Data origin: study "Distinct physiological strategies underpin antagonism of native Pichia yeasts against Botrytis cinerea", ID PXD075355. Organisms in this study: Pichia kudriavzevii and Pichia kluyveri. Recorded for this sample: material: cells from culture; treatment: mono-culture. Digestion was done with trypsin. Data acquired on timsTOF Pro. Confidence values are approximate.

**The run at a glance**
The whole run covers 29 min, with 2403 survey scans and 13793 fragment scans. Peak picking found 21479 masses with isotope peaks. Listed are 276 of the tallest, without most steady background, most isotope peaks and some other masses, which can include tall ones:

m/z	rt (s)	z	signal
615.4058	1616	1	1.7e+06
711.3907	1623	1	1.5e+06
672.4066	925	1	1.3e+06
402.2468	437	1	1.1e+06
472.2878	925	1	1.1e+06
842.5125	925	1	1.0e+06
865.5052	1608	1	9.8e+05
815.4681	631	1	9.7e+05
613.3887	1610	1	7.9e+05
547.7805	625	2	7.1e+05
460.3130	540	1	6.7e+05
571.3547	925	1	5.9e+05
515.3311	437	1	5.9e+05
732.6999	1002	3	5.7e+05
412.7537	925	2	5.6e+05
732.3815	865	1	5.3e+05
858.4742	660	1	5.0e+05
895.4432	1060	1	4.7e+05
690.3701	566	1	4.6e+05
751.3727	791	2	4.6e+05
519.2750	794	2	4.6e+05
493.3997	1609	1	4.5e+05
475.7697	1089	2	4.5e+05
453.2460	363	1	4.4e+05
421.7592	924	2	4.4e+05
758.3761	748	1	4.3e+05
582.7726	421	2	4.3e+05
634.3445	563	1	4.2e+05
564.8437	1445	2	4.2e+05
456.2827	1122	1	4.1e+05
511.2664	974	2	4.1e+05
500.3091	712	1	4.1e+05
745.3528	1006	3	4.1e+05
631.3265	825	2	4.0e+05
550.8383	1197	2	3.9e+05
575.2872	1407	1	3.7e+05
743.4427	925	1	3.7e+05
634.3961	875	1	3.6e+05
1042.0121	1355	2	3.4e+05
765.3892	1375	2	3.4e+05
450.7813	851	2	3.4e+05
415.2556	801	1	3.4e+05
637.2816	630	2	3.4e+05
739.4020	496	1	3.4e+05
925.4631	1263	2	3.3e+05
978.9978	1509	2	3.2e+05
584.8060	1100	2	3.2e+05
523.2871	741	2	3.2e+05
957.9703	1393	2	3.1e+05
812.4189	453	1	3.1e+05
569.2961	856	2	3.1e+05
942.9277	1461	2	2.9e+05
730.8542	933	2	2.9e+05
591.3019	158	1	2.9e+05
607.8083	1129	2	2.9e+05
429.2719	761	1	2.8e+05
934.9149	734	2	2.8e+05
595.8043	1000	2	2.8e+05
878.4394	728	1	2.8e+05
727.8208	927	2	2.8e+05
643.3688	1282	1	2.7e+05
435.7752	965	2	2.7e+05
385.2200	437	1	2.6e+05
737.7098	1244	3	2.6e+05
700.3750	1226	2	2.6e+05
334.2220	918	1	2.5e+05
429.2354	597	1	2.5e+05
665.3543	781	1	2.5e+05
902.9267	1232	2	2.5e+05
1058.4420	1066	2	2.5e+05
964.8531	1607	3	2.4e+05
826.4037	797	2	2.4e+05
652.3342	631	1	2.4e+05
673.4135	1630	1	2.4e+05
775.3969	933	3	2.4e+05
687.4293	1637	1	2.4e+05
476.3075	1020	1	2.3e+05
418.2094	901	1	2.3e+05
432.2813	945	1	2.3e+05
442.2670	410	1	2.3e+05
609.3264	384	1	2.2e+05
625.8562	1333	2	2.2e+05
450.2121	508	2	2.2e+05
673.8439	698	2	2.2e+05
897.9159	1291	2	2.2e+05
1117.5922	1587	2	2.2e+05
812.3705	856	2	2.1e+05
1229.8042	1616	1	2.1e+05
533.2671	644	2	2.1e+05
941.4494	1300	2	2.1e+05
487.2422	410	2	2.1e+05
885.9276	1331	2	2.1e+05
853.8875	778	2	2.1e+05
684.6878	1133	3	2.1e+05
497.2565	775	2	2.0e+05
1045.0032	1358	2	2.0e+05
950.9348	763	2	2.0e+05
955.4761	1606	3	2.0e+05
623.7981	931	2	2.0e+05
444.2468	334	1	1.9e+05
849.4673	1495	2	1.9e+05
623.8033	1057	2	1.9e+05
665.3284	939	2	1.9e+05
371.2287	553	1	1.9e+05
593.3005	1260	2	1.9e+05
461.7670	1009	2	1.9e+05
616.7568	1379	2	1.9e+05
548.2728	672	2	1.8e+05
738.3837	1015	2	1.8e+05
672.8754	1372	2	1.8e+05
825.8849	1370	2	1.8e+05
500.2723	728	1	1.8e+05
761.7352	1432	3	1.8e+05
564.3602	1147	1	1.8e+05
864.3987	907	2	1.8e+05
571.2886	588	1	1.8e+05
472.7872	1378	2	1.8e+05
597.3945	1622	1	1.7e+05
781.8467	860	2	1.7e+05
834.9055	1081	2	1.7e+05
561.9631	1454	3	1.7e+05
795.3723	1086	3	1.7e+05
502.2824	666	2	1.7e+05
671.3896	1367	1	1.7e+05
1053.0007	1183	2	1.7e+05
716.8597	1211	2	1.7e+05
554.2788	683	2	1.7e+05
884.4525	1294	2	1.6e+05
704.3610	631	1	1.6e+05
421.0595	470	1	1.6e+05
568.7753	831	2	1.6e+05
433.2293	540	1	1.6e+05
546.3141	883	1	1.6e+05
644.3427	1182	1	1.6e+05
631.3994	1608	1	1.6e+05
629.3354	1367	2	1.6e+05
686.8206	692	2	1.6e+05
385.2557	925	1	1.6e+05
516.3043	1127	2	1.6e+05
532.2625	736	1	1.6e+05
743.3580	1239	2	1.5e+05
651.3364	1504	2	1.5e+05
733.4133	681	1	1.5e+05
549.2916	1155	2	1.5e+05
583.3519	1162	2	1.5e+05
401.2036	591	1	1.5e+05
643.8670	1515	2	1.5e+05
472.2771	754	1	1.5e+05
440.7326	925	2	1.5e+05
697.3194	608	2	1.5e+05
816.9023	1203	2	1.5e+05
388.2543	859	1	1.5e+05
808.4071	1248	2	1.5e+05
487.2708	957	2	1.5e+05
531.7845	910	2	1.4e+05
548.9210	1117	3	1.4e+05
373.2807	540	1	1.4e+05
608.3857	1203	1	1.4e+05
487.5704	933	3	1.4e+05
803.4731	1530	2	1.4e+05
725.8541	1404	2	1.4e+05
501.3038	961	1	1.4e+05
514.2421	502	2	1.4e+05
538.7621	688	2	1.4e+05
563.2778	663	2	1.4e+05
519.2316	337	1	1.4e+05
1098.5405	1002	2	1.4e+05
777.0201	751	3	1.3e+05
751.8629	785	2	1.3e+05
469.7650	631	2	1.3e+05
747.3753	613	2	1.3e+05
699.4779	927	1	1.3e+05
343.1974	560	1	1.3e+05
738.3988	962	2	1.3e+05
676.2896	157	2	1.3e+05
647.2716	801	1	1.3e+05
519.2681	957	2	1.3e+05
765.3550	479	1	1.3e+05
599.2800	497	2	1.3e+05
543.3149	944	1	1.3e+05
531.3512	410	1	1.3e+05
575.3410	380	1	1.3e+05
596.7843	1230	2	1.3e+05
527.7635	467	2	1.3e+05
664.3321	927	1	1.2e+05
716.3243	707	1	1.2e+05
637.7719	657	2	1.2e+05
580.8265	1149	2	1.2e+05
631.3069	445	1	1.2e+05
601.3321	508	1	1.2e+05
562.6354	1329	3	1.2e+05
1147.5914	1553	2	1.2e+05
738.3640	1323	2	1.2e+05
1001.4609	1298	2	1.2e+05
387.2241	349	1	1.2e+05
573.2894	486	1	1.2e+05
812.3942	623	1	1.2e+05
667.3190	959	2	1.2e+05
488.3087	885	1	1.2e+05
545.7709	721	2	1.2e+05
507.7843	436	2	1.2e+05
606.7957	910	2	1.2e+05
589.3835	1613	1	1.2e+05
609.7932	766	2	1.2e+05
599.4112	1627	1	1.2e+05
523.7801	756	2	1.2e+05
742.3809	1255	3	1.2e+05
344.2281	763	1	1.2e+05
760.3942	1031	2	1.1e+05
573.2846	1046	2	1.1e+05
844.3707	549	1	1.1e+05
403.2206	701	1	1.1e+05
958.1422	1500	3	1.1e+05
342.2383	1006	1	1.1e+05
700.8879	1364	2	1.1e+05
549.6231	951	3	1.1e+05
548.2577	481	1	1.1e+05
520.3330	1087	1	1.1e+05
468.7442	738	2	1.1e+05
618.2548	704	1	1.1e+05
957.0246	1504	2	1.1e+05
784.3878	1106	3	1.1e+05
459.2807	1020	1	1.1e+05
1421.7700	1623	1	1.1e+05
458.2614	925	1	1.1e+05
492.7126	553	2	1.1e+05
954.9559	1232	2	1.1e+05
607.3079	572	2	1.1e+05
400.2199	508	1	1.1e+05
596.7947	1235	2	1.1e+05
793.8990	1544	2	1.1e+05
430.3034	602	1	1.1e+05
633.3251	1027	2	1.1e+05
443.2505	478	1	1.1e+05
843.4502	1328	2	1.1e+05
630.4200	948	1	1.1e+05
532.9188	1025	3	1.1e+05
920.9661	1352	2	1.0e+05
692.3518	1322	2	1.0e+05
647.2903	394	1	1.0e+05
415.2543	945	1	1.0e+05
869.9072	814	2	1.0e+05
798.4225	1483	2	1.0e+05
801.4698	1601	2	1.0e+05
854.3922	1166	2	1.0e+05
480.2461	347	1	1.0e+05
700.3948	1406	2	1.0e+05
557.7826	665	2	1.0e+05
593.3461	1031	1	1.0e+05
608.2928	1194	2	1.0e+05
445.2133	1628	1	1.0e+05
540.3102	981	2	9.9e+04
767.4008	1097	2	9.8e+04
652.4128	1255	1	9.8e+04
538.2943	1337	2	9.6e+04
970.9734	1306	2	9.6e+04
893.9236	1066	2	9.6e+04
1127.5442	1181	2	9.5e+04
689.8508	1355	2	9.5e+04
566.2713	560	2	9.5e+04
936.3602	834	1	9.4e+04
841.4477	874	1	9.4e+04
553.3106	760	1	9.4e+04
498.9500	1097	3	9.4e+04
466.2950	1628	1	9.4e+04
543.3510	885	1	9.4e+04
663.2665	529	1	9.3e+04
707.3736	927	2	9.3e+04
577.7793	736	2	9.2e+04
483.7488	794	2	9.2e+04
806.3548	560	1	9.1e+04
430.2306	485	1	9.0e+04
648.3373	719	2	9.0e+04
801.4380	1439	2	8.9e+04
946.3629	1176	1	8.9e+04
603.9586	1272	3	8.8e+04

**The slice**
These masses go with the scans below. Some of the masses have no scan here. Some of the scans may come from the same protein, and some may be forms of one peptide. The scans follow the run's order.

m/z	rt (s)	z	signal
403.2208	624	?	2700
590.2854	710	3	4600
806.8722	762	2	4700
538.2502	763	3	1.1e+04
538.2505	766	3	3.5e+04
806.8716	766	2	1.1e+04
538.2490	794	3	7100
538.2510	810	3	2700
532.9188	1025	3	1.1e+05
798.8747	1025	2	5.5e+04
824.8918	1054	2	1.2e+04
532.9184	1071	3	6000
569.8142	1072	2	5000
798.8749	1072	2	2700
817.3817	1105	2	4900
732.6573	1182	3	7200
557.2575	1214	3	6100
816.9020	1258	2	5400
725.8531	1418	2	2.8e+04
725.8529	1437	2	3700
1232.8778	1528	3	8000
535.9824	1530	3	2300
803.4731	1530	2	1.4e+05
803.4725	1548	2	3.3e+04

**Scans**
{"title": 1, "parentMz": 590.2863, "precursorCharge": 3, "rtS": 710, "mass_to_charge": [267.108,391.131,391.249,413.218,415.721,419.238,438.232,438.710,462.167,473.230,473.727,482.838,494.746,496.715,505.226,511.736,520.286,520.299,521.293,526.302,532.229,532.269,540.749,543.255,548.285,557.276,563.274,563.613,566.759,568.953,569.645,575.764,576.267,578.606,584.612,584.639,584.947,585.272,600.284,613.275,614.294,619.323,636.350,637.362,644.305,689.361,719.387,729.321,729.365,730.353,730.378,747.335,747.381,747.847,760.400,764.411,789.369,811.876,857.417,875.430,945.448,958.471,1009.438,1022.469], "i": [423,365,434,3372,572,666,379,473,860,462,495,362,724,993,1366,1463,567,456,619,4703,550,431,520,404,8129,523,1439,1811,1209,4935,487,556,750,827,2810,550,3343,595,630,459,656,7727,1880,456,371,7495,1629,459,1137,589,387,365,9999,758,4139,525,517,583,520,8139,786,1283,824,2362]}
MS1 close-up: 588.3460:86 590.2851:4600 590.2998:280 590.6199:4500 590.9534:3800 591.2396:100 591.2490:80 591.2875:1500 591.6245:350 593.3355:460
Rank 1: RYVEAQM[Oxidation]DAYLHEK
Confidence: 0.99
Protein: Glucan 1,3-beta-glucosidase (BOH78_1483, A0A1V2LQG4)
Peaks accounted for:
ion	m/z
internal HE	267.11
internal QM[Oxidation]D	391.13
a3	391.25
y3	413.22
b3	419.24
b7-H2O^2	438.71
internal AQM[Oxidation]D	462.17
b8-NH3^2	496.72
b8^2	505.23
y8^2	511.74
a4	520.29
y4	526.30
b9-NH3^2	532.23
b9^2	540.75
internal YLHE	543.26
b4	548.29
y9-H2O^2	566.76
prec-CH4SO^3	568.95
y9^2	575.76
y9^2+i	576.27
prec-NH3^3	584.61
prec-NH3^3+i	584.95
b10-H2O^2	613.28
b5	619.32
y5	689.36
a6	719.39
b6-H2O	729.37
b6-NH3	730.35
b12^2	747.34
b6	747.38
y6	760.40
b13^2	811.88
y7-H2O	857.42
y7	875.43
b8-CH4SO	945.45
y8-CH4SO	958.47
b8	1009.44
y8	1022.47

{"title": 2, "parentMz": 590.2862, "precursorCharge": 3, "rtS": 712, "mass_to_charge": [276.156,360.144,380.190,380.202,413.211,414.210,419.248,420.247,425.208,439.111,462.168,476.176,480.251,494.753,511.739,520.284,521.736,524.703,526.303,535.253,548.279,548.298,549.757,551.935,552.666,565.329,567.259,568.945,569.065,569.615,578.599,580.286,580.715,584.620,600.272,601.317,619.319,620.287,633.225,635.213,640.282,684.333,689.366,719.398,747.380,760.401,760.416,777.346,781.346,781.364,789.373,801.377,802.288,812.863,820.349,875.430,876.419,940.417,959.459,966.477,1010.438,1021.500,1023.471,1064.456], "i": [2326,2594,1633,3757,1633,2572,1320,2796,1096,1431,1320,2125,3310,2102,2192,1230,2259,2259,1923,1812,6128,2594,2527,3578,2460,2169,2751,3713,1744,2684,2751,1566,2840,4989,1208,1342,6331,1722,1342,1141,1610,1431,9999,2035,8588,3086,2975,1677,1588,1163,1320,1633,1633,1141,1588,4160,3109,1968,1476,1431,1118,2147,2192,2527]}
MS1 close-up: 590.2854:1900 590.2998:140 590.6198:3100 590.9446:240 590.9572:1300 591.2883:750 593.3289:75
Same precursor as scan 1 and at about the same time. Recurring here: scan 1's b5, b6, y3, y4, y5, y6, y7 and y8^2.
Rank 1: RYVEAQM[Oxidation]DAYLHEK
Confidence: 0.99
Protein: Glucan 1,3-beta-glucosidase (BOH78_1483, A0A1V2LQG4)
Peaks accounted for:
ion	m/z
y2	276.16
y3	413.21
b3	419.25
internal AQM[Oxidation]D	462.17
y8^2	511.74
y4	526.30
b4	548.28
y9-NH3^2	567.26
b5-H2O	601.32
b5	619.32
y5	689.37
b6	747.38
y6	760.40
y7	875.43
b7-H2O	876.42

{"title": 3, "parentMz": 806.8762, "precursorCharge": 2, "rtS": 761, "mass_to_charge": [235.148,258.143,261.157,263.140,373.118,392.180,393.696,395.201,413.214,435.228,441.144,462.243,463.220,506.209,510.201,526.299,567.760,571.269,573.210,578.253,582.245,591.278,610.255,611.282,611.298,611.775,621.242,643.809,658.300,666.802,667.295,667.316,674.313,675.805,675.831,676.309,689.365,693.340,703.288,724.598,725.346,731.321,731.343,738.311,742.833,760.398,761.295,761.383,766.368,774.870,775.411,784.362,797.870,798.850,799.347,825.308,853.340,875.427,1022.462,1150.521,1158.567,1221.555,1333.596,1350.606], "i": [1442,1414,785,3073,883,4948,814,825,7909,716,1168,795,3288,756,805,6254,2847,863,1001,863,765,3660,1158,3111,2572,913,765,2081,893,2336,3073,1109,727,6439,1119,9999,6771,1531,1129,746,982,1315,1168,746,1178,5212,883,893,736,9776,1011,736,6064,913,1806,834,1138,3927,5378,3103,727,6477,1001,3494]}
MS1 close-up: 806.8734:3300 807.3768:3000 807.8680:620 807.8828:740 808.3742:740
Against scan 2, the neutral mass is about 156.10 Da lighter. Recurring here: scan 2's y3, y4, y5, y6 and y7. Shifted by that mass: scan 2's b4 to 392.18 (b3 here), b5 to 463.22 (b4 here), b6 to 591.28 (b5 here).
Rank 1: YVEAQM[Oxidation]DAYLHEK
Confidence: 0.99
Protein: Glucan 1,3-beta-glucosidase (BOH78_1483, A0A1V2LQG4)
Peaks accounted for:
ion	m/z
y2-H2O	258.14
b2	263.14
b3	392.18
y3-H2O	395.20
y3	413.21
a4	435.23
b4	463.22
y4	526.30
b5	591.28
y10^2	611.28
y11-CH4SO^2	643.81
y11-H2O^2	666.80
y11-NH3^2	667.30
b6-CH4SO	674.31
y11^2	675.81
y11^2+i	676.31
y5	689.37
b6	738.31
y6	760.40
prec-CH4SO^2	774.87
prec-H2O^2	797.87
b7	853.34
y7	875.43
y8	1022.46
y9	1150.52
y10	1221.56
y11	1350.61

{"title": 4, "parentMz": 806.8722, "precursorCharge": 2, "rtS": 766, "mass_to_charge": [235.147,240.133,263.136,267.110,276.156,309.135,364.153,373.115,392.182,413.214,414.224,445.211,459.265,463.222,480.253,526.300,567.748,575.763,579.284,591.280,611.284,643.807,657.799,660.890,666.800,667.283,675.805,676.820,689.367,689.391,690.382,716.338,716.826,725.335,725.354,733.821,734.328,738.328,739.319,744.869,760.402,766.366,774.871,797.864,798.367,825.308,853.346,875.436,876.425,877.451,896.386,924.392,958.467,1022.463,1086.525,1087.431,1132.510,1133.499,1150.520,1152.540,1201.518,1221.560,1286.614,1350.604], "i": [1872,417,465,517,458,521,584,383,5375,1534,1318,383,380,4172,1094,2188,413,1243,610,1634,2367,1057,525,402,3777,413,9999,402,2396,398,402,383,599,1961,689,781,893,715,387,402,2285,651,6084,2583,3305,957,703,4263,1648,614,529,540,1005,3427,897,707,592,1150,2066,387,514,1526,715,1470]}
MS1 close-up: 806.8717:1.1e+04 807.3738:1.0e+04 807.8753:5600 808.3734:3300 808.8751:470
Same precursor as scan 3 and at about the same time. Recurring here: that scan's y6, y7, y8, y9, y10, y10^2, y11 and y11^2.
Rank 1: YVEAQM[Oxidation]DAYLHEK
Confidence: 0.99
Protein: Glucan 1,3-beta-glucosidase (BOH78_1483, A0A1V2LQG4)
Peaks accounted for:
ion	m/z
a2	235.15
b2	263.14
internal HE	267.11
y2	276.16
b3	392.18
y3	413.21
b4-H2O	445.21
b4	463.22
y4	526.30
y9^2	575.76
y10-CH4SO^2	579.28
b5	591.28
y10^2	611.28
y11-CH4SO^2	643.81
y11-H2O^2	666.80
y11-NH3^2	667.28
y11^2	675.81
y5	689.37
y12-H2O^2	716.34
y12-NH3^2	716.83
y12^2	725.34
b12^2	733.82
b12^2+i	734.33
y6	760.40
prec-CH4SO^2	774.87
prec-H2O^2	797.86
prec-NH3^2	798.37
b7	853.35
y7	875.44
a8	896.39
b8	924.39
y8-CH4SO	958.47
y8	1022.46
y9-CH4SO	1086.53
b9	1087.43
y9-H2O	1132.51
y9-NH3	1133.50
y9	1150.52
y10	1221.56
y11	1350.60

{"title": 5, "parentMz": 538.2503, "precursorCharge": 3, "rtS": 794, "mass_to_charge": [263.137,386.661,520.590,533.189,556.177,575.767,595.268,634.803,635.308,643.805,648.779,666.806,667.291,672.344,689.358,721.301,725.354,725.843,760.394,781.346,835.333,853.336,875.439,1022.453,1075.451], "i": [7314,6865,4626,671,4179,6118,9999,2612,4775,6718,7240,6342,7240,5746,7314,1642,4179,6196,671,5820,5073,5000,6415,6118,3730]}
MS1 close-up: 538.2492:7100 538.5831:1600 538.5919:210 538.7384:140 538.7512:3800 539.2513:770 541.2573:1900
Same neutral mass as scan 4, at another charge and at about the same time. Shared peaks include that scan's b2, b7, y5, y6 and y8.
Rank 1: YVEAQM[Oxidation]DAYLHEK
Confidence: 0.99
Protein: Glucan 1,3-beta-glucosidase (BOH78_1483, A0A1V2LQG4)
Peaks accounted for:
ion	m/z
b2	263.14
y11-NH3^2	667.29
y5	689.36
y6	760.39
b7	853.34
y8	1022.45

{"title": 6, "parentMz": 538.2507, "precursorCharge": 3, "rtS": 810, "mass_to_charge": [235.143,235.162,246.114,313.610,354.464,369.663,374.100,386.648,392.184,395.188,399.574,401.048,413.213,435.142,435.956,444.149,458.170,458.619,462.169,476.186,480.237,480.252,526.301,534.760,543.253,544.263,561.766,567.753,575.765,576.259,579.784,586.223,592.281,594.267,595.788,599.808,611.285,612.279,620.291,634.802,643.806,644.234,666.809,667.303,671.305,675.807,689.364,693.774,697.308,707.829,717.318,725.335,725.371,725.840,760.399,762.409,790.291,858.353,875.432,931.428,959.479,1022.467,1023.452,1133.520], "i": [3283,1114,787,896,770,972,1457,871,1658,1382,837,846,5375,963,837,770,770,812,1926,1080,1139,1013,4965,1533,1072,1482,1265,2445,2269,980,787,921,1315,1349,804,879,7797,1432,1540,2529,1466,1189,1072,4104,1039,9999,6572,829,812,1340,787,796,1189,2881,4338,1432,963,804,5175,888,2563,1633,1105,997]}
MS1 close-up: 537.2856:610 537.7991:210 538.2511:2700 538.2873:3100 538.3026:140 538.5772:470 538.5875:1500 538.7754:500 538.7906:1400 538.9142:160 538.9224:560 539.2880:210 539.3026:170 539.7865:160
The same neutral mass as scan 4, at another charge. The peaks in common include that scan's y5, y6, y7, y8, y9^2, y10^2, y11^2 and y12^2.
Rank 1: YVEAQM[Oxidation]DAYLHEK
Confidence: 0.99
Protein: Glucan 1,3-beta-glucosidase (BOH78_1483, A0A1V2LQG4)
Peaks accounted for:
ion	m/z
a2	235.14
b3	392.18
y3	413.21
internal AQM[Oxidation]D	462.17
internal EAQM[Oxidation]	476.19
y4	526.30
y9^2	575.77
y10^2	611.29
y11-CH4SO^2	643.81
y11-H2O^2	666.81
y11^2	675.81
y5	689.36
y12^2	725.34
y6	760.40
y7	875.43
y8	1022.47
b9-CH4SO	1023.45

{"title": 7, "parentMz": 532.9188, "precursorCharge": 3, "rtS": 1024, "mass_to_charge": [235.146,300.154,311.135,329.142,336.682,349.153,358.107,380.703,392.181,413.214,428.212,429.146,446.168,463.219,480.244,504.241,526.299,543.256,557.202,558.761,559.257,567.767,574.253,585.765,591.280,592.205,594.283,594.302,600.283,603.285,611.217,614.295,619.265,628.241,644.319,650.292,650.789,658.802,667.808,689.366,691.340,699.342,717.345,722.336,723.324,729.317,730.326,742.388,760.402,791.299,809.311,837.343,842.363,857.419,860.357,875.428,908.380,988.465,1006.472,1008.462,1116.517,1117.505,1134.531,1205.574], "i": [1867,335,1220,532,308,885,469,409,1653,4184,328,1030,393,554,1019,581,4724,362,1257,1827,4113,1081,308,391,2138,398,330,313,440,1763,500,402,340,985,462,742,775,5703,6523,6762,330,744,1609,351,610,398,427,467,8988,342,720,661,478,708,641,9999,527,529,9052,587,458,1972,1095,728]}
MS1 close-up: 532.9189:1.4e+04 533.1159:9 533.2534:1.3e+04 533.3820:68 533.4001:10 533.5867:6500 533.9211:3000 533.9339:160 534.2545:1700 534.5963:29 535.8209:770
Relative to scan 5, this peptide measures about 15.99 Da lighter. Recurring here: that scan's y5 and y6. Shifted by that mass: scan 5's b7 to 837.34, y8 to 1006.47.
Rank 1: YVEAQMDAYLHEK
Confidence: 0.99
Protein: Glucan 1,3-beta-glucosidase (BOH78_1483, A0A1V2LQG4)
Peaks accounted for:
ion	m/z
a2	235.15
internal VEA	300.15
y6^2	380.70
b3	392.18
y3	413.21
internal VEAQ	428.21
internal AQMD	446.17
b4	463.22
y4	526.30
internal YLHE	543.26
y9-H2O^2	558.76
y9-NH3^2	559.26
y9^2	567.77
b5-NH3	574.25
b5	591.28
y10-H2O^2	594.28
y10^2	603.29
y11-H2O^2	658.80
y11^2	667.81
y5	689.37
y12^2	717.35
y6-H2O	742.39
y6	760.40
b7	837.34
y7-H2O	857.42
y7	875.43
b8	908.38
y8-H2O	988.47
y8	1006.47
y9-H2O	1116.52
y9-NH3	1117.51
y9	1134.53
y10	1205.57

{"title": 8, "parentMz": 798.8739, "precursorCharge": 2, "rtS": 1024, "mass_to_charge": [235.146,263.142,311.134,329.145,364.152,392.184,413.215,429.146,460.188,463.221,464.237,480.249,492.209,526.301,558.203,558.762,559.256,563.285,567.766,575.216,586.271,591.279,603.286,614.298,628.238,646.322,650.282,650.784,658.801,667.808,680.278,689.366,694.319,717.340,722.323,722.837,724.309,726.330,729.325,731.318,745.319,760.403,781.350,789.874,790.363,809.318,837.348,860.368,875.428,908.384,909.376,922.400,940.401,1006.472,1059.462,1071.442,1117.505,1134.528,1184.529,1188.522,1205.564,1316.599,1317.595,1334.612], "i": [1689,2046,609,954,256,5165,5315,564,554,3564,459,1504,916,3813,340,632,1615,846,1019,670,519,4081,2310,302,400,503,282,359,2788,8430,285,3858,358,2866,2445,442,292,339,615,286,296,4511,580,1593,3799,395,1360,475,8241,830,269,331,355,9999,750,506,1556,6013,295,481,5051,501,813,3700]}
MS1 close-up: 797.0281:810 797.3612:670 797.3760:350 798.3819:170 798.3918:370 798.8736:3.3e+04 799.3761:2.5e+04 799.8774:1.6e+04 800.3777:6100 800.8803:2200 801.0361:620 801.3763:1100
The same neutral mass as scan 7, in a different charge state and at about the same time. Shared peaks include scan 7's y7, y8, y9, y9^2, y10, y10^2, y11^2 and y12^2.
Rank 1: YVEAQMDAYLHEK
Confidence: 0.99
Protein: Glucan 1,3-beta-glucosidase (BOH78_1483, A0A1V2LQG4)
Peaks accounted for:
ion	m/z
a2	235.15
b2	263.14
internal EAQ-H2O	311.13
internal EAQ	329.15
b3	392.18
y3	413.22
internal EAQM	460.19
b4	463.22
y4	526.30
y9-H2O^2	558.76
y9-NH3^2	559.26
a5	563.29
y9^2	567.77
b5	591.28
y10^2	603.29
y11-H2O^2	658.80
y11^2	667.81
y5	689.37
y12^2	717.34
b6	722.32
y6	760.40
prec-H2O^2	789.87
prec-NH3^2	790.36
b7	837.35
y7	875.43
b8	908.38
y8	1006.47
b9	1071.44
y9-NH3	1117.51
y9	1134.53
b10	1184.53
y10	1205.56
y11-H2O	1316.60
y11-NH3	1317.60
y11	1334.61

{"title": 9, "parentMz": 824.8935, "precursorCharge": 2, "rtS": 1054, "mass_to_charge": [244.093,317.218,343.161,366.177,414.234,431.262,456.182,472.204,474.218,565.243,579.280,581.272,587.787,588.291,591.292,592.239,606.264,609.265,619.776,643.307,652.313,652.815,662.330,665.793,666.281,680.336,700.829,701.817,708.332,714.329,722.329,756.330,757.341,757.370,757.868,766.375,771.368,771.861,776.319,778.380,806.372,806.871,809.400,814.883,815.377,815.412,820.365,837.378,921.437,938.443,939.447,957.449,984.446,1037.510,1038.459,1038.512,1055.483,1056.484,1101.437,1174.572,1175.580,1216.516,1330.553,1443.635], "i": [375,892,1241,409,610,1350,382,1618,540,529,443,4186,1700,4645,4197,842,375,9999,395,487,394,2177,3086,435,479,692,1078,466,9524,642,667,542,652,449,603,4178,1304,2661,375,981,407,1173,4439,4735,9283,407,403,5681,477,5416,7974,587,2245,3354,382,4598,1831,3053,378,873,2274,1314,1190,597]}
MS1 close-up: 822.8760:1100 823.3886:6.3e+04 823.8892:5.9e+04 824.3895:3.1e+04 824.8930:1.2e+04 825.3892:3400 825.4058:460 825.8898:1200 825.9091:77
Rank 1: DIDEHVEFAC[Carbamidomethyl]NLGK at M+2
Confidence: 0.90
Protein: Glucan 1,3-beta-glucosidase (BOH78_1483, A0A1V2LQG4)
Peaks accounted for:
ion	m/z
y3	317.22
internal EHV	366.18
y4-NH3	414.23
y4	431.26
y10-NH3^2	579.28
y10^2	587.79
y10^2+i	588.29
y5	591.29
b5-H2O	592.24
y11-H2O^2	643.31
y11^2	652.31
y11^2+i	652.82
y6	662.33
y12-H2O^2	700.83
y13-H2O^2	757.37
y13-H2O^2+i	757.87
y13^2	766.38
y7	809.40
prec-H2O^2	814.88
prec-NH3^2	815.38
y8	938.44
y8+i	939.45
y9	1037.51
b9-H2O	1038.46
y9+i	1038.51
b9	1056.48
y10	1174.57
y10+i	1175.58
b10	1216.52
b11	1330.55
b12	1443.64

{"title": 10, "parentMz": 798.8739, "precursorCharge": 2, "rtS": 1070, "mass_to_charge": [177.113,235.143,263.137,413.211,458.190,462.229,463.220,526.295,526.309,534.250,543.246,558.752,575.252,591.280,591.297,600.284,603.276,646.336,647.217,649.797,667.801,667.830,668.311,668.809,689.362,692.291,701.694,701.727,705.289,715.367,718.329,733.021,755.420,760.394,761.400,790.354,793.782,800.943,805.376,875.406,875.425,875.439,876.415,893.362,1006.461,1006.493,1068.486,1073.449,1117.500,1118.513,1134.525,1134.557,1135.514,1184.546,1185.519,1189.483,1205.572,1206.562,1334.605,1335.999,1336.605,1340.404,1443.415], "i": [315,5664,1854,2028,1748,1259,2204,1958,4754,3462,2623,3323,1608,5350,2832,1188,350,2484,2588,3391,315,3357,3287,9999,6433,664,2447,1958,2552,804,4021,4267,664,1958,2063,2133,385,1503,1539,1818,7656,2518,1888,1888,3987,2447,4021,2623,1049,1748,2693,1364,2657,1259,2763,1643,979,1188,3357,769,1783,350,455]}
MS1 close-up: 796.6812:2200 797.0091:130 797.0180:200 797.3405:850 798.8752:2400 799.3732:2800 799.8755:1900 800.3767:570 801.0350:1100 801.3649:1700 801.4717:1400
The same precursor as scan 8. The peaks in common include that scan's y6, y7, y8, y9, y10, y10^2, y11 and y11^2.
Rank 1: YVEAQMDAYLHEK
Confidence: 0.99
Protein: Glucan 1,3-beta-glucosidase (BOH78_1483, A0A1V2LQG4)
Peaks accounted for:
ion	m/z
a2	235.14
b2	263.14
y3	413.21
b4	463.22
y4	526.30
y9-H2O^2	558.75
b5	591.28
y10^2	603.28
y11^2	667.80
y5	689.36
b6-NH3	705.29
y6	760.39
prec-NH3^2	790.35
y7	875.43
y8	1006.46
y9-NH3	1117.50
y9	1134.53
b10	1184.55
y10	1205.57
y11	1334.61

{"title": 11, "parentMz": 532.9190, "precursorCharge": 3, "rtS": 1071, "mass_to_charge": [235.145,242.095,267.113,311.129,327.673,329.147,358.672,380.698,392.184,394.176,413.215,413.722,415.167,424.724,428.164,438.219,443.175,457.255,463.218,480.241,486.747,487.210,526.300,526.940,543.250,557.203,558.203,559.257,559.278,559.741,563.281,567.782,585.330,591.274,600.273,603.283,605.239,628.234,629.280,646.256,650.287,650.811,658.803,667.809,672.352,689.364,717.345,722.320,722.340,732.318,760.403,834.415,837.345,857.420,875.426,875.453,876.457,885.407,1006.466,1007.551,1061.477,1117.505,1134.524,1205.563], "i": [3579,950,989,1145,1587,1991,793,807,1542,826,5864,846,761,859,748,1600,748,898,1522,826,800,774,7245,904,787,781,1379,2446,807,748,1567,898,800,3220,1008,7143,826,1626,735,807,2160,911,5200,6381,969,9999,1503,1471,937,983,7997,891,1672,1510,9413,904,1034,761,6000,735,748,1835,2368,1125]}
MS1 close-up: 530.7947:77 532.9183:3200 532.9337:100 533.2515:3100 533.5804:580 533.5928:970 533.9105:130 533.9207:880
The same precursor as scan 7. Recurring here: scan 7's y6^2, y7, y8, y9, y10, y10^2, y11^2 and y12^2.
Rank 1: YVEAQMDAYLHEK
Confidence: 0.99
Protein: Glucan 1,3-beta-glucosidase (BOH78_1483, A0A1V2LQG4)
Peaks accounted for:
ion	m/z
a2	235.15
internal EAQ	329.15
y6^2	380.70
b3	392.18
y3	413.22
y7^2	438.22
b4	463.22
y4	526.30
y9-NH3^2	559.26
a5	563.28
b5	591.27
y10^2	603.28
y11-H2O^2	658.80
y11^2	667.81
y5	689.36
y12^2	717.35
b6	722.32
y6	760.40
b7	837.35
y7-H2O	857.42
y7	875.43
y8	1006.47
y9-NH3	1117.51
y9	1134.52
y10	1205.56

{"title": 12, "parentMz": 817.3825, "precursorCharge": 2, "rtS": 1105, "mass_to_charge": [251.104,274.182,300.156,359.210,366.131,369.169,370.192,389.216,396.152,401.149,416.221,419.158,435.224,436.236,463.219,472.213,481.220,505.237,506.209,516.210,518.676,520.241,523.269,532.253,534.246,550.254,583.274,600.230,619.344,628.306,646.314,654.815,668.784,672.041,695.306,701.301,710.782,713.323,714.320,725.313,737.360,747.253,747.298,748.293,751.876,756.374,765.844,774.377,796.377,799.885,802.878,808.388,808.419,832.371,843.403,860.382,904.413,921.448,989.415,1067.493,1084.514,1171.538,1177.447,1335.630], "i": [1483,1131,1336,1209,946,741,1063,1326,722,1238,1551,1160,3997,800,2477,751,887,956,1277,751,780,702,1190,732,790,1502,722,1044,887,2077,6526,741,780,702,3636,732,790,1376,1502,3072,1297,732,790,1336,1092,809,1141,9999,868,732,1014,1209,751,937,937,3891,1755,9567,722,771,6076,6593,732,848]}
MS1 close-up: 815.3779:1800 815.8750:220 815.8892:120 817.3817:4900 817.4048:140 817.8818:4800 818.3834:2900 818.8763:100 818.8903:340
Rank 1: LADYSYFQQEDVR
Confidence: 0.99
Protein: Glucan 1,3-beta-glucosidase (BOH78_1483, A0A1V2LQG4)
Peaks accounted for:
ion	m/z
internal YS	251.10
y2	274.18
b3	300.16
internal DYS	366.13
y3	389.22
a4	435.22
b4	463.22
y8-NH3^2	534.25
b5	550.25
y5-H2O	628.31
y5	646.31
b6-H2O	695.31
b6	713.32
y11^2	725.31
y6-H2O	756.37
y6	774.38
prec-H2O^2	808.39
b7	860.38
y7-NH3	904.41
y7	921.45
y8-NH3	1067.49
y8	1084.51
y9	1171.54

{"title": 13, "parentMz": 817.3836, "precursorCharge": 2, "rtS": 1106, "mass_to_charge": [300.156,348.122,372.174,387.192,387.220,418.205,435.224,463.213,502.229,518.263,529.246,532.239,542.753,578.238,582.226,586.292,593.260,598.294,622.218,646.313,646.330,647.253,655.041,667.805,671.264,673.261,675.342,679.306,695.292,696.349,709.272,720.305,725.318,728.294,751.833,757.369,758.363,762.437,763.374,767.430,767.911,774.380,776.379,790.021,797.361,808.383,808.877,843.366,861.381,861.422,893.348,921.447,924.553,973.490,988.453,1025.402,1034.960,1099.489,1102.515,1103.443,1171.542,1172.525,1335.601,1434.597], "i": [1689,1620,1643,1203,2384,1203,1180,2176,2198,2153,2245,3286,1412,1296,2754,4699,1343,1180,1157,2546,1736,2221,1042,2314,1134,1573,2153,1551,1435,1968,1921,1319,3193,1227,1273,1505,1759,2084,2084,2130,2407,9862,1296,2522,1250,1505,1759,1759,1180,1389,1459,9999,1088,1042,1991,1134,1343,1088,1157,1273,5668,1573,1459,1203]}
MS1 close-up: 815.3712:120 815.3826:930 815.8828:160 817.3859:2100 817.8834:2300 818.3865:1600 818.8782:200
The same precursor as scan 12 and at about the same time. Recurring here: that scan's b3, b4, y5, y6, y7, y9 and y11^2.
Rank 1: LADYSYFQQEDVR
Confidence: 0.99
Protein: Glucan 1,3-beta-glucosidase (BOH78_1483, A0A1V2LQG4)
Peaks accounted for:
ion	m/z
b3	300.16
a4	435.22
b4	463.21
y4	518.26
b5-H2O	532.24
y8^2	542.75
y5	646.31
y10^2	667.81
b6-H2O	695.29
y11^2	725.32
y12-H2O^2	751.83
y6	774.38
prec-H2O^2	808.38
prec-NH3^2	808.88
y7	921.45
b8	988.45
b9-NH3	1099.49
y9	1171.54

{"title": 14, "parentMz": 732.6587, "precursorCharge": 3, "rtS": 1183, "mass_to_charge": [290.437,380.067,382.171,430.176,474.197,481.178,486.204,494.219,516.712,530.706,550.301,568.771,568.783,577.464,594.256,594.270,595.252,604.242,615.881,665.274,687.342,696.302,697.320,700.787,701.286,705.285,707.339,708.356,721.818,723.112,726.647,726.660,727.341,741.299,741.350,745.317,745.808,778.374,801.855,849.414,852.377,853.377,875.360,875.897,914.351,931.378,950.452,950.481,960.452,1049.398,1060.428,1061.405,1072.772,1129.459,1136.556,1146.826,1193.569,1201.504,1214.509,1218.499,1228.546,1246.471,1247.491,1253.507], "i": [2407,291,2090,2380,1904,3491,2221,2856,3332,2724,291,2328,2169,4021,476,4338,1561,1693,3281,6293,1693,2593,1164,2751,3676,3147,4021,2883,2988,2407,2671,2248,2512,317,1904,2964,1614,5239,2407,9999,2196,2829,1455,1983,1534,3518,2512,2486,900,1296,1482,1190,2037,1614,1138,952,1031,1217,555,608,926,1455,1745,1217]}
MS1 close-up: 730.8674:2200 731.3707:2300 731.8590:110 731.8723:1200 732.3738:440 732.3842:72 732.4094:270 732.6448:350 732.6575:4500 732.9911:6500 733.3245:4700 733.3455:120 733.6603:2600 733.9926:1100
Rank 1: EYHNAVC[Carbamidomethyl]GEWTAALTDC[Carbamidomethyl]AK
Confidence: 0.99
Protein: Glucan 1,3-beta-glucosidase (BOH78_1483, A0A1V2LQG4)
Peaks accounted for:
ion	m/z
b3	430.18
internal GEWT	474.20
b9^2	530.71
y10^2	568.77
y5	594.26
b11-H2O^2	665.27
b6-H2O	696.30
b12-H2O^2	700.79
b12-NH3^2	701.29
y6	707.34
prec-H2O^3	726.65
b13^2	745.32
y7	778.37
b14^2	801.86
y8	849.41
b15^2	852.38
b8-NH3	914.35
b8	931.38
y9	950.45
b9	1060.43
y10	1136.56
a10	1218.50
b10	1246.47

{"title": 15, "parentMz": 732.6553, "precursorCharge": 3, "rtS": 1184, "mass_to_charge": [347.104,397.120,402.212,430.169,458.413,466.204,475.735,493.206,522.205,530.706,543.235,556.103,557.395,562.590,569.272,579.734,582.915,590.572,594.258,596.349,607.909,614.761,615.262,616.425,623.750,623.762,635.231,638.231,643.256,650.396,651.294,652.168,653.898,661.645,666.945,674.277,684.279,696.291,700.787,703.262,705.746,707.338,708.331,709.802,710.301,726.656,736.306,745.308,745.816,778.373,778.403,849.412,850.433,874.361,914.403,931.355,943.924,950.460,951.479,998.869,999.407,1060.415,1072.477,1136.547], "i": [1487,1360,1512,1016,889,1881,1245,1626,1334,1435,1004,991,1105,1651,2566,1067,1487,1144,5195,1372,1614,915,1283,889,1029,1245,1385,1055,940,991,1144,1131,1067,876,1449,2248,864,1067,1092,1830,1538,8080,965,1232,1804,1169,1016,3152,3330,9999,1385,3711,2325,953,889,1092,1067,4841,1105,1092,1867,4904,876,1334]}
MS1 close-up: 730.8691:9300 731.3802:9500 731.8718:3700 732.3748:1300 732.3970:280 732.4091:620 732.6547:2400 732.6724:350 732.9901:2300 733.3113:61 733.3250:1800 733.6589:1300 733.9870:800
Same precursor as scan 14 and at about the same time. The peaks in common include that scan's b9^2, b13^2, y5, y6, y7, y8, y9 and y10.
Rank 1: EYHNAVC[Carbamidomethyl]GEWTAALTDC[Carbamidomethyl]AK
Confidence: 0.99
Protein: Glucan 1,3-beta-glucosidase (BOH78_1483, A0A1V2LQG4)
Peaks accounted for:
ion	m/z
internal C[Carbamidomethyl]GE	347.10
b3	430.17
y9^2	475.74
y4	493.21
b9-NH3^2	522.21
b9^2	530.71
y5	594.26
b5	615.26
b10^2	623.75
b11^2	674.28
b12-H2O^2	700.79
y6	707.34
b12^2	709.80
b12^2+i	710.30
prec-H2O^3	726.66
b13-H2O^2	736.31
b13^2	745.31
b13^2+i	745.82
y7	778.37
y8	849.41
b7	874.36
b8	931.36
y17-NH3^2	943.92
y9	950.46
b9	1060.42
y10	1136.55

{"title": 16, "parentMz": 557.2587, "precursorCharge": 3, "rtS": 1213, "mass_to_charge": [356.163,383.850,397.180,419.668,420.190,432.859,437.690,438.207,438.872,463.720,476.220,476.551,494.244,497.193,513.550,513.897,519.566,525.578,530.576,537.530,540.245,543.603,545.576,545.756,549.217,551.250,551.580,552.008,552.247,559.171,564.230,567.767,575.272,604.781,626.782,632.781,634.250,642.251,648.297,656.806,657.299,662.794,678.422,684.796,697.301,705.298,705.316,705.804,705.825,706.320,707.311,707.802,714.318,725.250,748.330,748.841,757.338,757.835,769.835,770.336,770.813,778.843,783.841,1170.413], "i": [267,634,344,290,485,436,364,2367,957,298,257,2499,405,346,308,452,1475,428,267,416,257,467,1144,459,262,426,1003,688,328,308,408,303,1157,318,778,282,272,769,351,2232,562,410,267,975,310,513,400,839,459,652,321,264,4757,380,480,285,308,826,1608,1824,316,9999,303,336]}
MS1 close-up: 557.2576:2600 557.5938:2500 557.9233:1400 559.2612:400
Rank 1: none found

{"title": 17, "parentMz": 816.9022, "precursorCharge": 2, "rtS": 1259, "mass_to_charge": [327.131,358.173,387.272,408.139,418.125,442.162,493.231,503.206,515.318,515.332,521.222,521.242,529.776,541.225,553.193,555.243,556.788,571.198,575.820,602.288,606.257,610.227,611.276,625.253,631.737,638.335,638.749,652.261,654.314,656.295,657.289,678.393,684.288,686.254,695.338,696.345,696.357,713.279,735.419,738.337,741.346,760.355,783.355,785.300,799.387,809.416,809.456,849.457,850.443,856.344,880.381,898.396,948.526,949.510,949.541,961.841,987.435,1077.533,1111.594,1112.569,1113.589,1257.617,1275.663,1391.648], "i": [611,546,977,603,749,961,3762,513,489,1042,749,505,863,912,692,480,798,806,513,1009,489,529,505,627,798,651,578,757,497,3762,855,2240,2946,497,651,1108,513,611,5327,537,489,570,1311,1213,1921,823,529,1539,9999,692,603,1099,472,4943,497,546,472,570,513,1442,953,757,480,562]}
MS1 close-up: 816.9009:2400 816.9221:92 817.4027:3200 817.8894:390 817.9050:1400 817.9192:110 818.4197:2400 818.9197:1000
Rank 1: LEDYYVN[Deamidated]GYQIVR
Confidence: 0.99
Protein: Glucan 1,3-beta-glucosidase (BOH78_1483, A0A1V2LQG4)
Peaks accounted for:
ion	m/z
y3	387.27
internal EDY	408.14
internal DYY	442.16
a4	493.23
b4-H2O	503.21
y4	515.33
b4	521.22
y9^2	556.79
y10^2	638.34
a5	656.30
y5	678.39
b5	684.29
y6	735.42
y12^2	760.36
b6	783.36
y7	850.44
b7-H2O	880.38
b7	898.40
y8	949.51
y9	1112.57

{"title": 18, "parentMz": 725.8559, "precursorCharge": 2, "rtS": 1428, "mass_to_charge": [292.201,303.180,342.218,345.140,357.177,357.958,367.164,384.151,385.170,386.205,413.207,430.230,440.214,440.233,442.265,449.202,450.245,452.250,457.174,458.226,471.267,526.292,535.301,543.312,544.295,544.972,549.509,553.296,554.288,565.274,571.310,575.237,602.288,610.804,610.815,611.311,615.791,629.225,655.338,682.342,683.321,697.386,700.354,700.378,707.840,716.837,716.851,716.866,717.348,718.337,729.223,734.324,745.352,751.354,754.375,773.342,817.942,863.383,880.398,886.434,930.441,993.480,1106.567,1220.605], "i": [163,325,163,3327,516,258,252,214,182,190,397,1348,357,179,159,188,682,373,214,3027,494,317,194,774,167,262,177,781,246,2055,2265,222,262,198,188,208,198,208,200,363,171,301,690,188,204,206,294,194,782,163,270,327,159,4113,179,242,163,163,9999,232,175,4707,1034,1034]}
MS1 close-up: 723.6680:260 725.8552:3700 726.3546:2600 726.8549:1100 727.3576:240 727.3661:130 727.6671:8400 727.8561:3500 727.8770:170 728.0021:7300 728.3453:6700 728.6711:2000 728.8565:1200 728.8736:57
Rank 1: TENLIEWDFQR
Confidence: 0.99
Protein: Glucan 1,3-beta-glucosidase (BOH78_1483, A0A1V2LQG4)
Peaks accounted for:
ion	m/z
y2	303.18
b3	345.14
internal ENL	357.18
a4	430.23
b4-H2O	440.21
y3	450.25
b4	458.23
a5	543.31
b5-H2O	553.30
b5-NH3	554.29
y4	565.27
b5	571.31
y9-NH3^2	602.29
y9^2	610.80
y9^2+i	611.31
b6-H2O	682.34
b6-NH3	683.32
b6	700.35
prec-H2O^2	716.85
prec-NH3^2	717.35
y5-NH3	734.32
y5	751.35
y6	880.40
b7	886.43
y7	993.48
y8	1106.57
y9	1220.61

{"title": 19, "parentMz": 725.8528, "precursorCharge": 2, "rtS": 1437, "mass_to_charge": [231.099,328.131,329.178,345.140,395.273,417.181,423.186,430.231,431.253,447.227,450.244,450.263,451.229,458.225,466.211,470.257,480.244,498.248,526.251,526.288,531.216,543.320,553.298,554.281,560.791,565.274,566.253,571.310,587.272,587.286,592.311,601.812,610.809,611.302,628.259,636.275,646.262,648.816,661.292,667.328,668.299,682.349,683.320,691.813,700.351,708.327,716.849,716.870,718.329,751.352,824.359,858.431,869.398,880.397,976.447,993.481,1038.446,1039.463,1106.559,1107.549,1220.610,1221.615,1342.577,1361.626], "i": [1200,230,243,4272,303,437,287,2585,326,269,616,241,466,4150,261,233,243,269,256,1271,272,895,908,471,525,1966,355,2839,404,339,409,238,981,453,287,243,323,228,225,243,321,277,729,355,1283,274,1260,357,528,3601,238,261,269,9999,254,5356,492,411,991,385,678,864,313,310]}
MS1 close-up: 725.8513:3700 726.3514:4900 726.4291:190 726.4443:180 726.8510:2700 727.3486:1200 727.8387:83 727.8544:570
The same precursor as scan 18 and at about the same time. The peaks in common include scan 18's y3, y4, y5, y6, y7, y8, y9 and y9^2.
Rank 1: TENLIEWDFQR
Confidence: 0.99
Protein: Glucan 1,3-beta-glucosidase (BOH78_1483, A0A1V2LQG4)
Peaks accounted for:
ion	m/z
b2	231.10
b3	345.14
a4	430.23
y3	450.24
b4	458.23
b5-H2O	553.30
b5-NH3	554.28
y4	565.27
b5	571.31
y9^2	610.81
b6-H2O	682.35
b6-NH3	683.32
b6	700.35
prec-H2O^2	716.85
y5	751.35
b7-NH3	869.40
y6	880.40
y7-NH3	976.45
y7	993.48
y8	1106.56
y9	1220.61
y9+i	1221.62

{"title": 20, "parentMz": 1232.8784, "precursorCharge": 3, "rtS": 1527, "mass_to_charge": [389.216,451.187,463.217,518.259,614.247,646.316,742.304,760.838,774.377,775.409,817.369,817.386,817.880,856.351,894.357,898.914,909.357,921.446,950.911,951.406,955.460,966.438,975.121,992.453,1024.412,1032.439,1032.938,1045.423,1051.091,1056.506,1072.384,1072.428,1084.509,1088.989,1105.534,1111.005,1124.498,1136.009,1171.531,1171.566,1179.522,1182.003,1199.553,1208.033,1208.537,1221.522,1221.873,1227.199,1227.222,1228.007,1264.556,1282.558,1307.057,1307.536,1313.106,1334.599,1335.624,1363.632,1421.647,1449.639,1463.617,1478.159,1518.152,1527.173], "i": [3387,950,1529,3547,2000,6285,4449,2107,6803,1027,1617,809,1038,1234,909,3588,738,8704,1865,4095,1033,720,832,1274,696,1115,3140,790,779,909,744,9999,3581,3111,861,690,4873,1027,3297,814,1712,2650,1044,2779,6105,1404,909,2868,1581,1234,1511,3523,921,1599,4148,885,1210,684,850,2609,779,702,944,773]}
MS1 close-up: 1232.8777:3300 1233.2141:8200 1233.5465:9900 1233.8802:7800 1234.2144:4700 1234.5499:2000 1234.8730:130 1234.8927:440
Relative to scan 13, this peptide measures about 2062.86 Da heavier. Shared peaks include that scan's y4, y5, y6, y7 and y9.
Rank 1: YDATYQNDTPIGSC[Carbamidomethyl]SNLYLADYSYFQQEDVR
Confidence: 0.99
Protein: Glucan 1,3-beta-glucosidase (BOH78_1483, A0A1V2LQG4)
Peaks accounted for:
ion	m/z
y3	389.22
b4	451.19
internal YLAD	463.22
y4	518.26
b5	614.25
y5	646.32
b6	742.30
y12^2	760.84
y6	774.38
y13^2	817.39
b7	856.35
y14^2	898.91
y7	921.45
y15^2	955.46
b9	1072.43
y8	1084.51
y18^2	1136.01
y9	1171.53
y19^2	1179.52
y20^2	1208.03
y20^2+i	1208.54
prec-NH3^3	1227.20
b11	1282.56
y22^2	1313.11
y10	1334.60
y23^2	1363.63
y11	1449.64
y25^2	1478.16

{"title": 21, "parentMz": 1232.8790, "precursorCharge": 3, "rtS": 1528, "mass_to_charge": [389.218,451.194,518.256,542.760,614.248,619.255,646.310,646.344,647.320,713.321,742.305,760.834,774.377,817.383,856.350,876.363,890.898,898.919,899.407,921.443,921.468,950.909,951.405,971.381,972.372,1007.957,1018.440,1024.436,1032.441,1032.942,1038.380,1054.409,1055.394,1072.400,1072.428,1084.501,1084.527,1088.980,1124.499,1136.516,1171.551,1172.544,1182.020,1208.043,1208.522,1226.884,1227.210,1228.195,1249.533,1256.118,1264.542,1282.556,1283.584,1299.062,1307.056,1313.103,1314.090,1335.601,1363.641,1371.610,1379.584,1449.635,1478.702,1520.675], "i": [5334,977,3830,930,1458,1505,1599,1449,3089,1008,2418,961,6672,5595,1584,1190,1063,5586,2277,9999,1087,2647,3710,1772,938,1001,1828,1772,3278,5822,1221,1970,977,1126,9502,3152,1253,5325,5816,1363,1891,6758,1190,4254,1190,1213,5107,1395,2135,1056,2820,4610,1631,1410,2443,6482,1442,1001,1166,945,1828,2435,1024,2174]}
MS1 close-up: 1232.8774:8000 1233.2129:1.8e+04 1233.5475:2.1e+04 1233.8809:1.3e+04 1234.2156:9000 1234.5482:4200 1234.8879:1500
The same precursor as scan 20 and at about the same time. Recurring here: scan 20's y9, y11, y12^2, y13^2, y14^2, y20^2, y22^2 and y23^2.
Rank 1: YDATYQNDTPIGSC[Carbamidomethyl]SNLYLADYSYFQQEDVR
Confidence: 0.99
Protein: Glucan 1,3-beta-glucosidase (BOH78_1483, A0A1V2LQG4)
Peaks accounted for:
ion	m/z
y3	389.22
y4	518.26
y8^2	542.76
b5	614.25
y5	646.31
b6	742.31
y12^2	760.83
y6	774.38
y13^2	817.38
b7	856.35
y14^2	898.92
y7	921.44
b8	971.38
b9-H2O	1054.41
b9-NH3	1055.39
b9	1072.43
y8	1084.50
y9	1171.55
y20^2	1208.04
prec-H2O^3	1226.88
prec-NH3^3	1227.21
b11-H2O	1264.54
b11	1282.56
y22^2	1313.10
y23^2	1363.64
y11	1449.64
y12	1520.68

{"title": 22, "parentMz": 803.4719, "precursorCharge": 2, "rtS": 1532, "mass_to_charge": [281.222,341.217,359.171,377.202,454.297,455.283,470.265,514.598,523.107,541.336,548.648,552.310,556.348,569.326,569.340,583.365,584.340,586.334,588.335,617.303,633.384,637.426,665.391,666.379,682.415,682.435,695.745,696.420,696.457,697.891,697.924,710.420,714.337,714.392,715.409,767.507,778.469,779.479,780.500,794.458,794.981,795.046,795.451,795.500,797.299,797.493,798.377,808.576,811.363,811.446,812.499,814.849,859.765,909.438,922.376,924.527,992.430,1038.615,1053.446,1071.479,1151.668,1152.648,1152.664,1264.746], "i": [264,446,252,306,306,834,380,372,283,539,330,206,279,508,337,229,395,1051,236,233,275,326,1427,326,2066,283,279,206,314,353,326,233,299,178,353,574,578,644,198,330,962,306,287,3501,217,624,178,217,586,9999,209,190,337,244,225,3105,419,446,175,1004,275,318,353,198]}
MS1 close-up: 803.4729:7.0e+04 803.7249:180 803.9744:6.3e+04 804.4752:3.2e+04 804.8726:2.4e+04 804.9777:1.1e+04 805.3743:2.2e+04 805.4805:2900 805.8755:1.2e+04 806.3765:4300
Rank 1: LVELNIIPQPLNSR
Confidence: 0.99
Protein: Glucan 1,3-beta-glucosidase (BOH78_1483, A0A1V2LQG4)
Peaks accounted for:
ion	m/z
internal LNI	341.22
y3-NH3	359.17
b4	455.28
internal ELNI	470.27
a5	541.34
b5-NH3	552.31
b5	569.33
y5	586.33
b6-NH3	665.39
b6	682.42
y6	714.39
a7	767.51
b7-NH3	778.47
prec-H2O^2	794.46
b7	795.50
y7	811.45
y8	924.53
y10	1151.67
y10+i	1152.66
y11	1264.75

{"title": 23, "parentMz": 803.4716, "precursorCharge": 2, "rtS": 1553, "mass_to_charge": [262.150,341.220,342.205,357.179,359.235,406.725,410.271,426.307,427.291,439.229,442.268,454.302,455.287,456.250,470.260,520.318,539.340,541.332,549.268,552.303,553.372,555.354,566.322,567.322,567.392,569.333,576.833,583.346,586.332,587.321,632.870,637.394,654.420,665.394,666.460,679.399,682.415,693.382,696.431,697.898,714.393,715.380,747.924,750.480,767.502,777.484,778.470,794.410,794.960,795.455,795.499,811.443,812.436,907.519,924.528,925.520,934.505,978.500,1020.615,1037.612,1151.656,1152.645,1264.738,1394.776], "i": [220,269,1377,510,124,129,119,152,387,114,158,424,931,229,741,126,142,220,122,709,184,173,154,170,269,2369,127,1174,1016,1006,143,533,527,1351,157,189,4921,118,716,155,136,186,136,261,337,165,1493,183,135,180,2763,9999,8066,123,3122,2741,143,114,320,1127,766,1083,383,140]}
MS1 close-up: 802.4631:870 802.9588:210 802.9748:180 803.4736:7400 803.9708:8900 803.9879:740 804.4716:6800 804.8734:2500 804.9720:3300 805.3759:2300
The same precursor as scan 22 and at about the same time. The peaks in common include that scan's b6, b7, y5, y6, y7, y8, y10 and y11.
Rank 1: LVELNIIPQPLNSR
Confidence: 0.99
Protein: Glucan 1,3-beta-glucosidase (BOH78_1483, A0A1V2LQG4)
Peaks accounted for:
ion	m/z
y2	262.15
internal LNI	341.22
b3	342.21
internal ELN	357.18
a4	427.29
internal LNII	454.30
b4	455.29
internal VELN	456.25
internal ELNI	470.26
a5	541.33
b5-NH3	552.30
y10-H2O^2	567.32
b5	569.33
y5	586.33
y11^2	632.87
a6	654.42
b6-NH3	665.39
b6	682.42
y6	714.39
a7	767.50
b7-H2O	777.48
b7-NH3	778.47
y7-NH3	794.41
prec-NH3^2	794.96
prec-NH3^2+i	795.46
b7	795.50
y7	811.44
y8	924.53
b9	1020.62
y9	1037.61
y10	1151.66
y11	1264.74

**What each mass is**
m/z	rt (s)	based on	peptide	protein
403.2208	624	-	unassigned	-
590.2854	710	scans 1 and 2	RYVEAQM[Oxidation]DAYLHEK	Glucan 1,3-beta-glucosidase (A0A1V2LQG4)
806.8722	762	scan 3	YVEAQM[Oxidation]DAYLHEK	Glucan 1,3-beta-glucosidase (A0A1V2LQG4)
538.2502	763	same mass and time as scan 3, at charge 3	YVEAQM[Oxidation]DAYLHEK	Glucan 1,3-beta-glucosidase (A0A1V2LQG4)
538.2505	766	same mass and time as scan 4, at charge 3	YVEAQM[Oxidation]DAYLHEK	Glucan 1,3-beta-glucosidase (A0A1V2LQG4)
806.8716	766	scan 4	YVEAQM[Oxidation]DAYLHEK	Glucan 1,3-beta-glucosidase (A0A1V2LQG4)
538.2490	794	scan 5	YVEAQM[Oxidation]DAYLHEK	Glucan 1,3-beta-glucosidase (A0A1V2LQG4)
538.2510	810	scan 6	YVEAQM[Oxidation]DAYLHEK	Glucan 1,3-beta-glucosidase (A0A1V2LQG4)
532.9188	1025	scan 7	YVEAQMDAYLHEK	Glucan 1,3-beta-glucosidase (A0A1V2LQG4)
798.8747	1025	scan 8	YVEAQMDAYLHEK	Glucan 1,3-beta-glucosidase (A0A1V2LQG4)
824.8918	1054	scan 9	DIDEHVEFAC[Carbamidomethyl]NLGK at M+2	Glucan 1,3-beta-glucosidase (A0A1V2LQG4)
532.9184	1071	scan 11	YVEAQMDAYLHEK	Glucan 1,3-beta-glucosidase (A0A1V2LQG4)
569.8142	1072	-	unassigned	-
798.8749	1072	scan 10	YVEAQMDAYLHEK	Glucan 1,3-beta-glucosidase (A0A1V2LQG4)
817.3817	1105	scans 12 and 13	LADYSYFQQEDVR	Glucan 1,3-beta-glucosidase (A0A1V2LQG4)
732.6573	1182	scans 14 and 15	EYHNAVC[Carbamidomethyl]GEWTAALTDC[Carbamidomethyl]AK	Glucan 1,3-beta-glucosidase (A0A1V2LQG4)
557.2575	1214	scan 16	unassigned	-
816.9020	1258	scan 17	LEDYYVN[Deamidated]GYQIVR	Glucan 1,3-beta-glucosidase (A0A1V2LQG4)
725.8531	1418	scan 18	TENLIEWDFQR	Glucan 1,3-beta-glucosidase (A0A1V2LQG4)
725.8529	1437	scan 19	TENLIEWDFQR	Glucan 1,3-beta-glucosidase (A0A1V2LQG4)
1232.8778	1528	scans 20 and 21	YDATYQNDTPIGSC[Carbamidomethyl]SNLYLADYSYFQQEDVR	Glucan 1,3-beta-glucosidase (A0A1V2LQG4)
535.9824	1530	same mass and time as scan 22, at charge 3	LVELNIIPQPLNSR	Glucan 1,3-beta-glucosidase (A0A1V2LQG4)
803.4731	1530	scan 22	LVELNIIPQPLNSR	Glucan 1,3-beta-glucosidase (A0A1V2LQG4)
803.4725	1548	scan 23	LVELNIIPQPLNSR	Glucan 1,3-beta-glucosidase (A0A1V2LQG4)

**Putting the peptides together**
- Scans 1, 2, 3, 4, 5, 6, 7, 8, 9, 10, 11, 12, 13, 14, 15, 17, 18, 19, 20, 21, 22 and 23: 9 peptides of Glucan 1,3-beta-glucosidase (BOH78_1483, A0A1V2LQG4). These scans cover residues 225-237, 290-303, 308-326, 337-367, 372-385 and 396-420 of its 428 residues.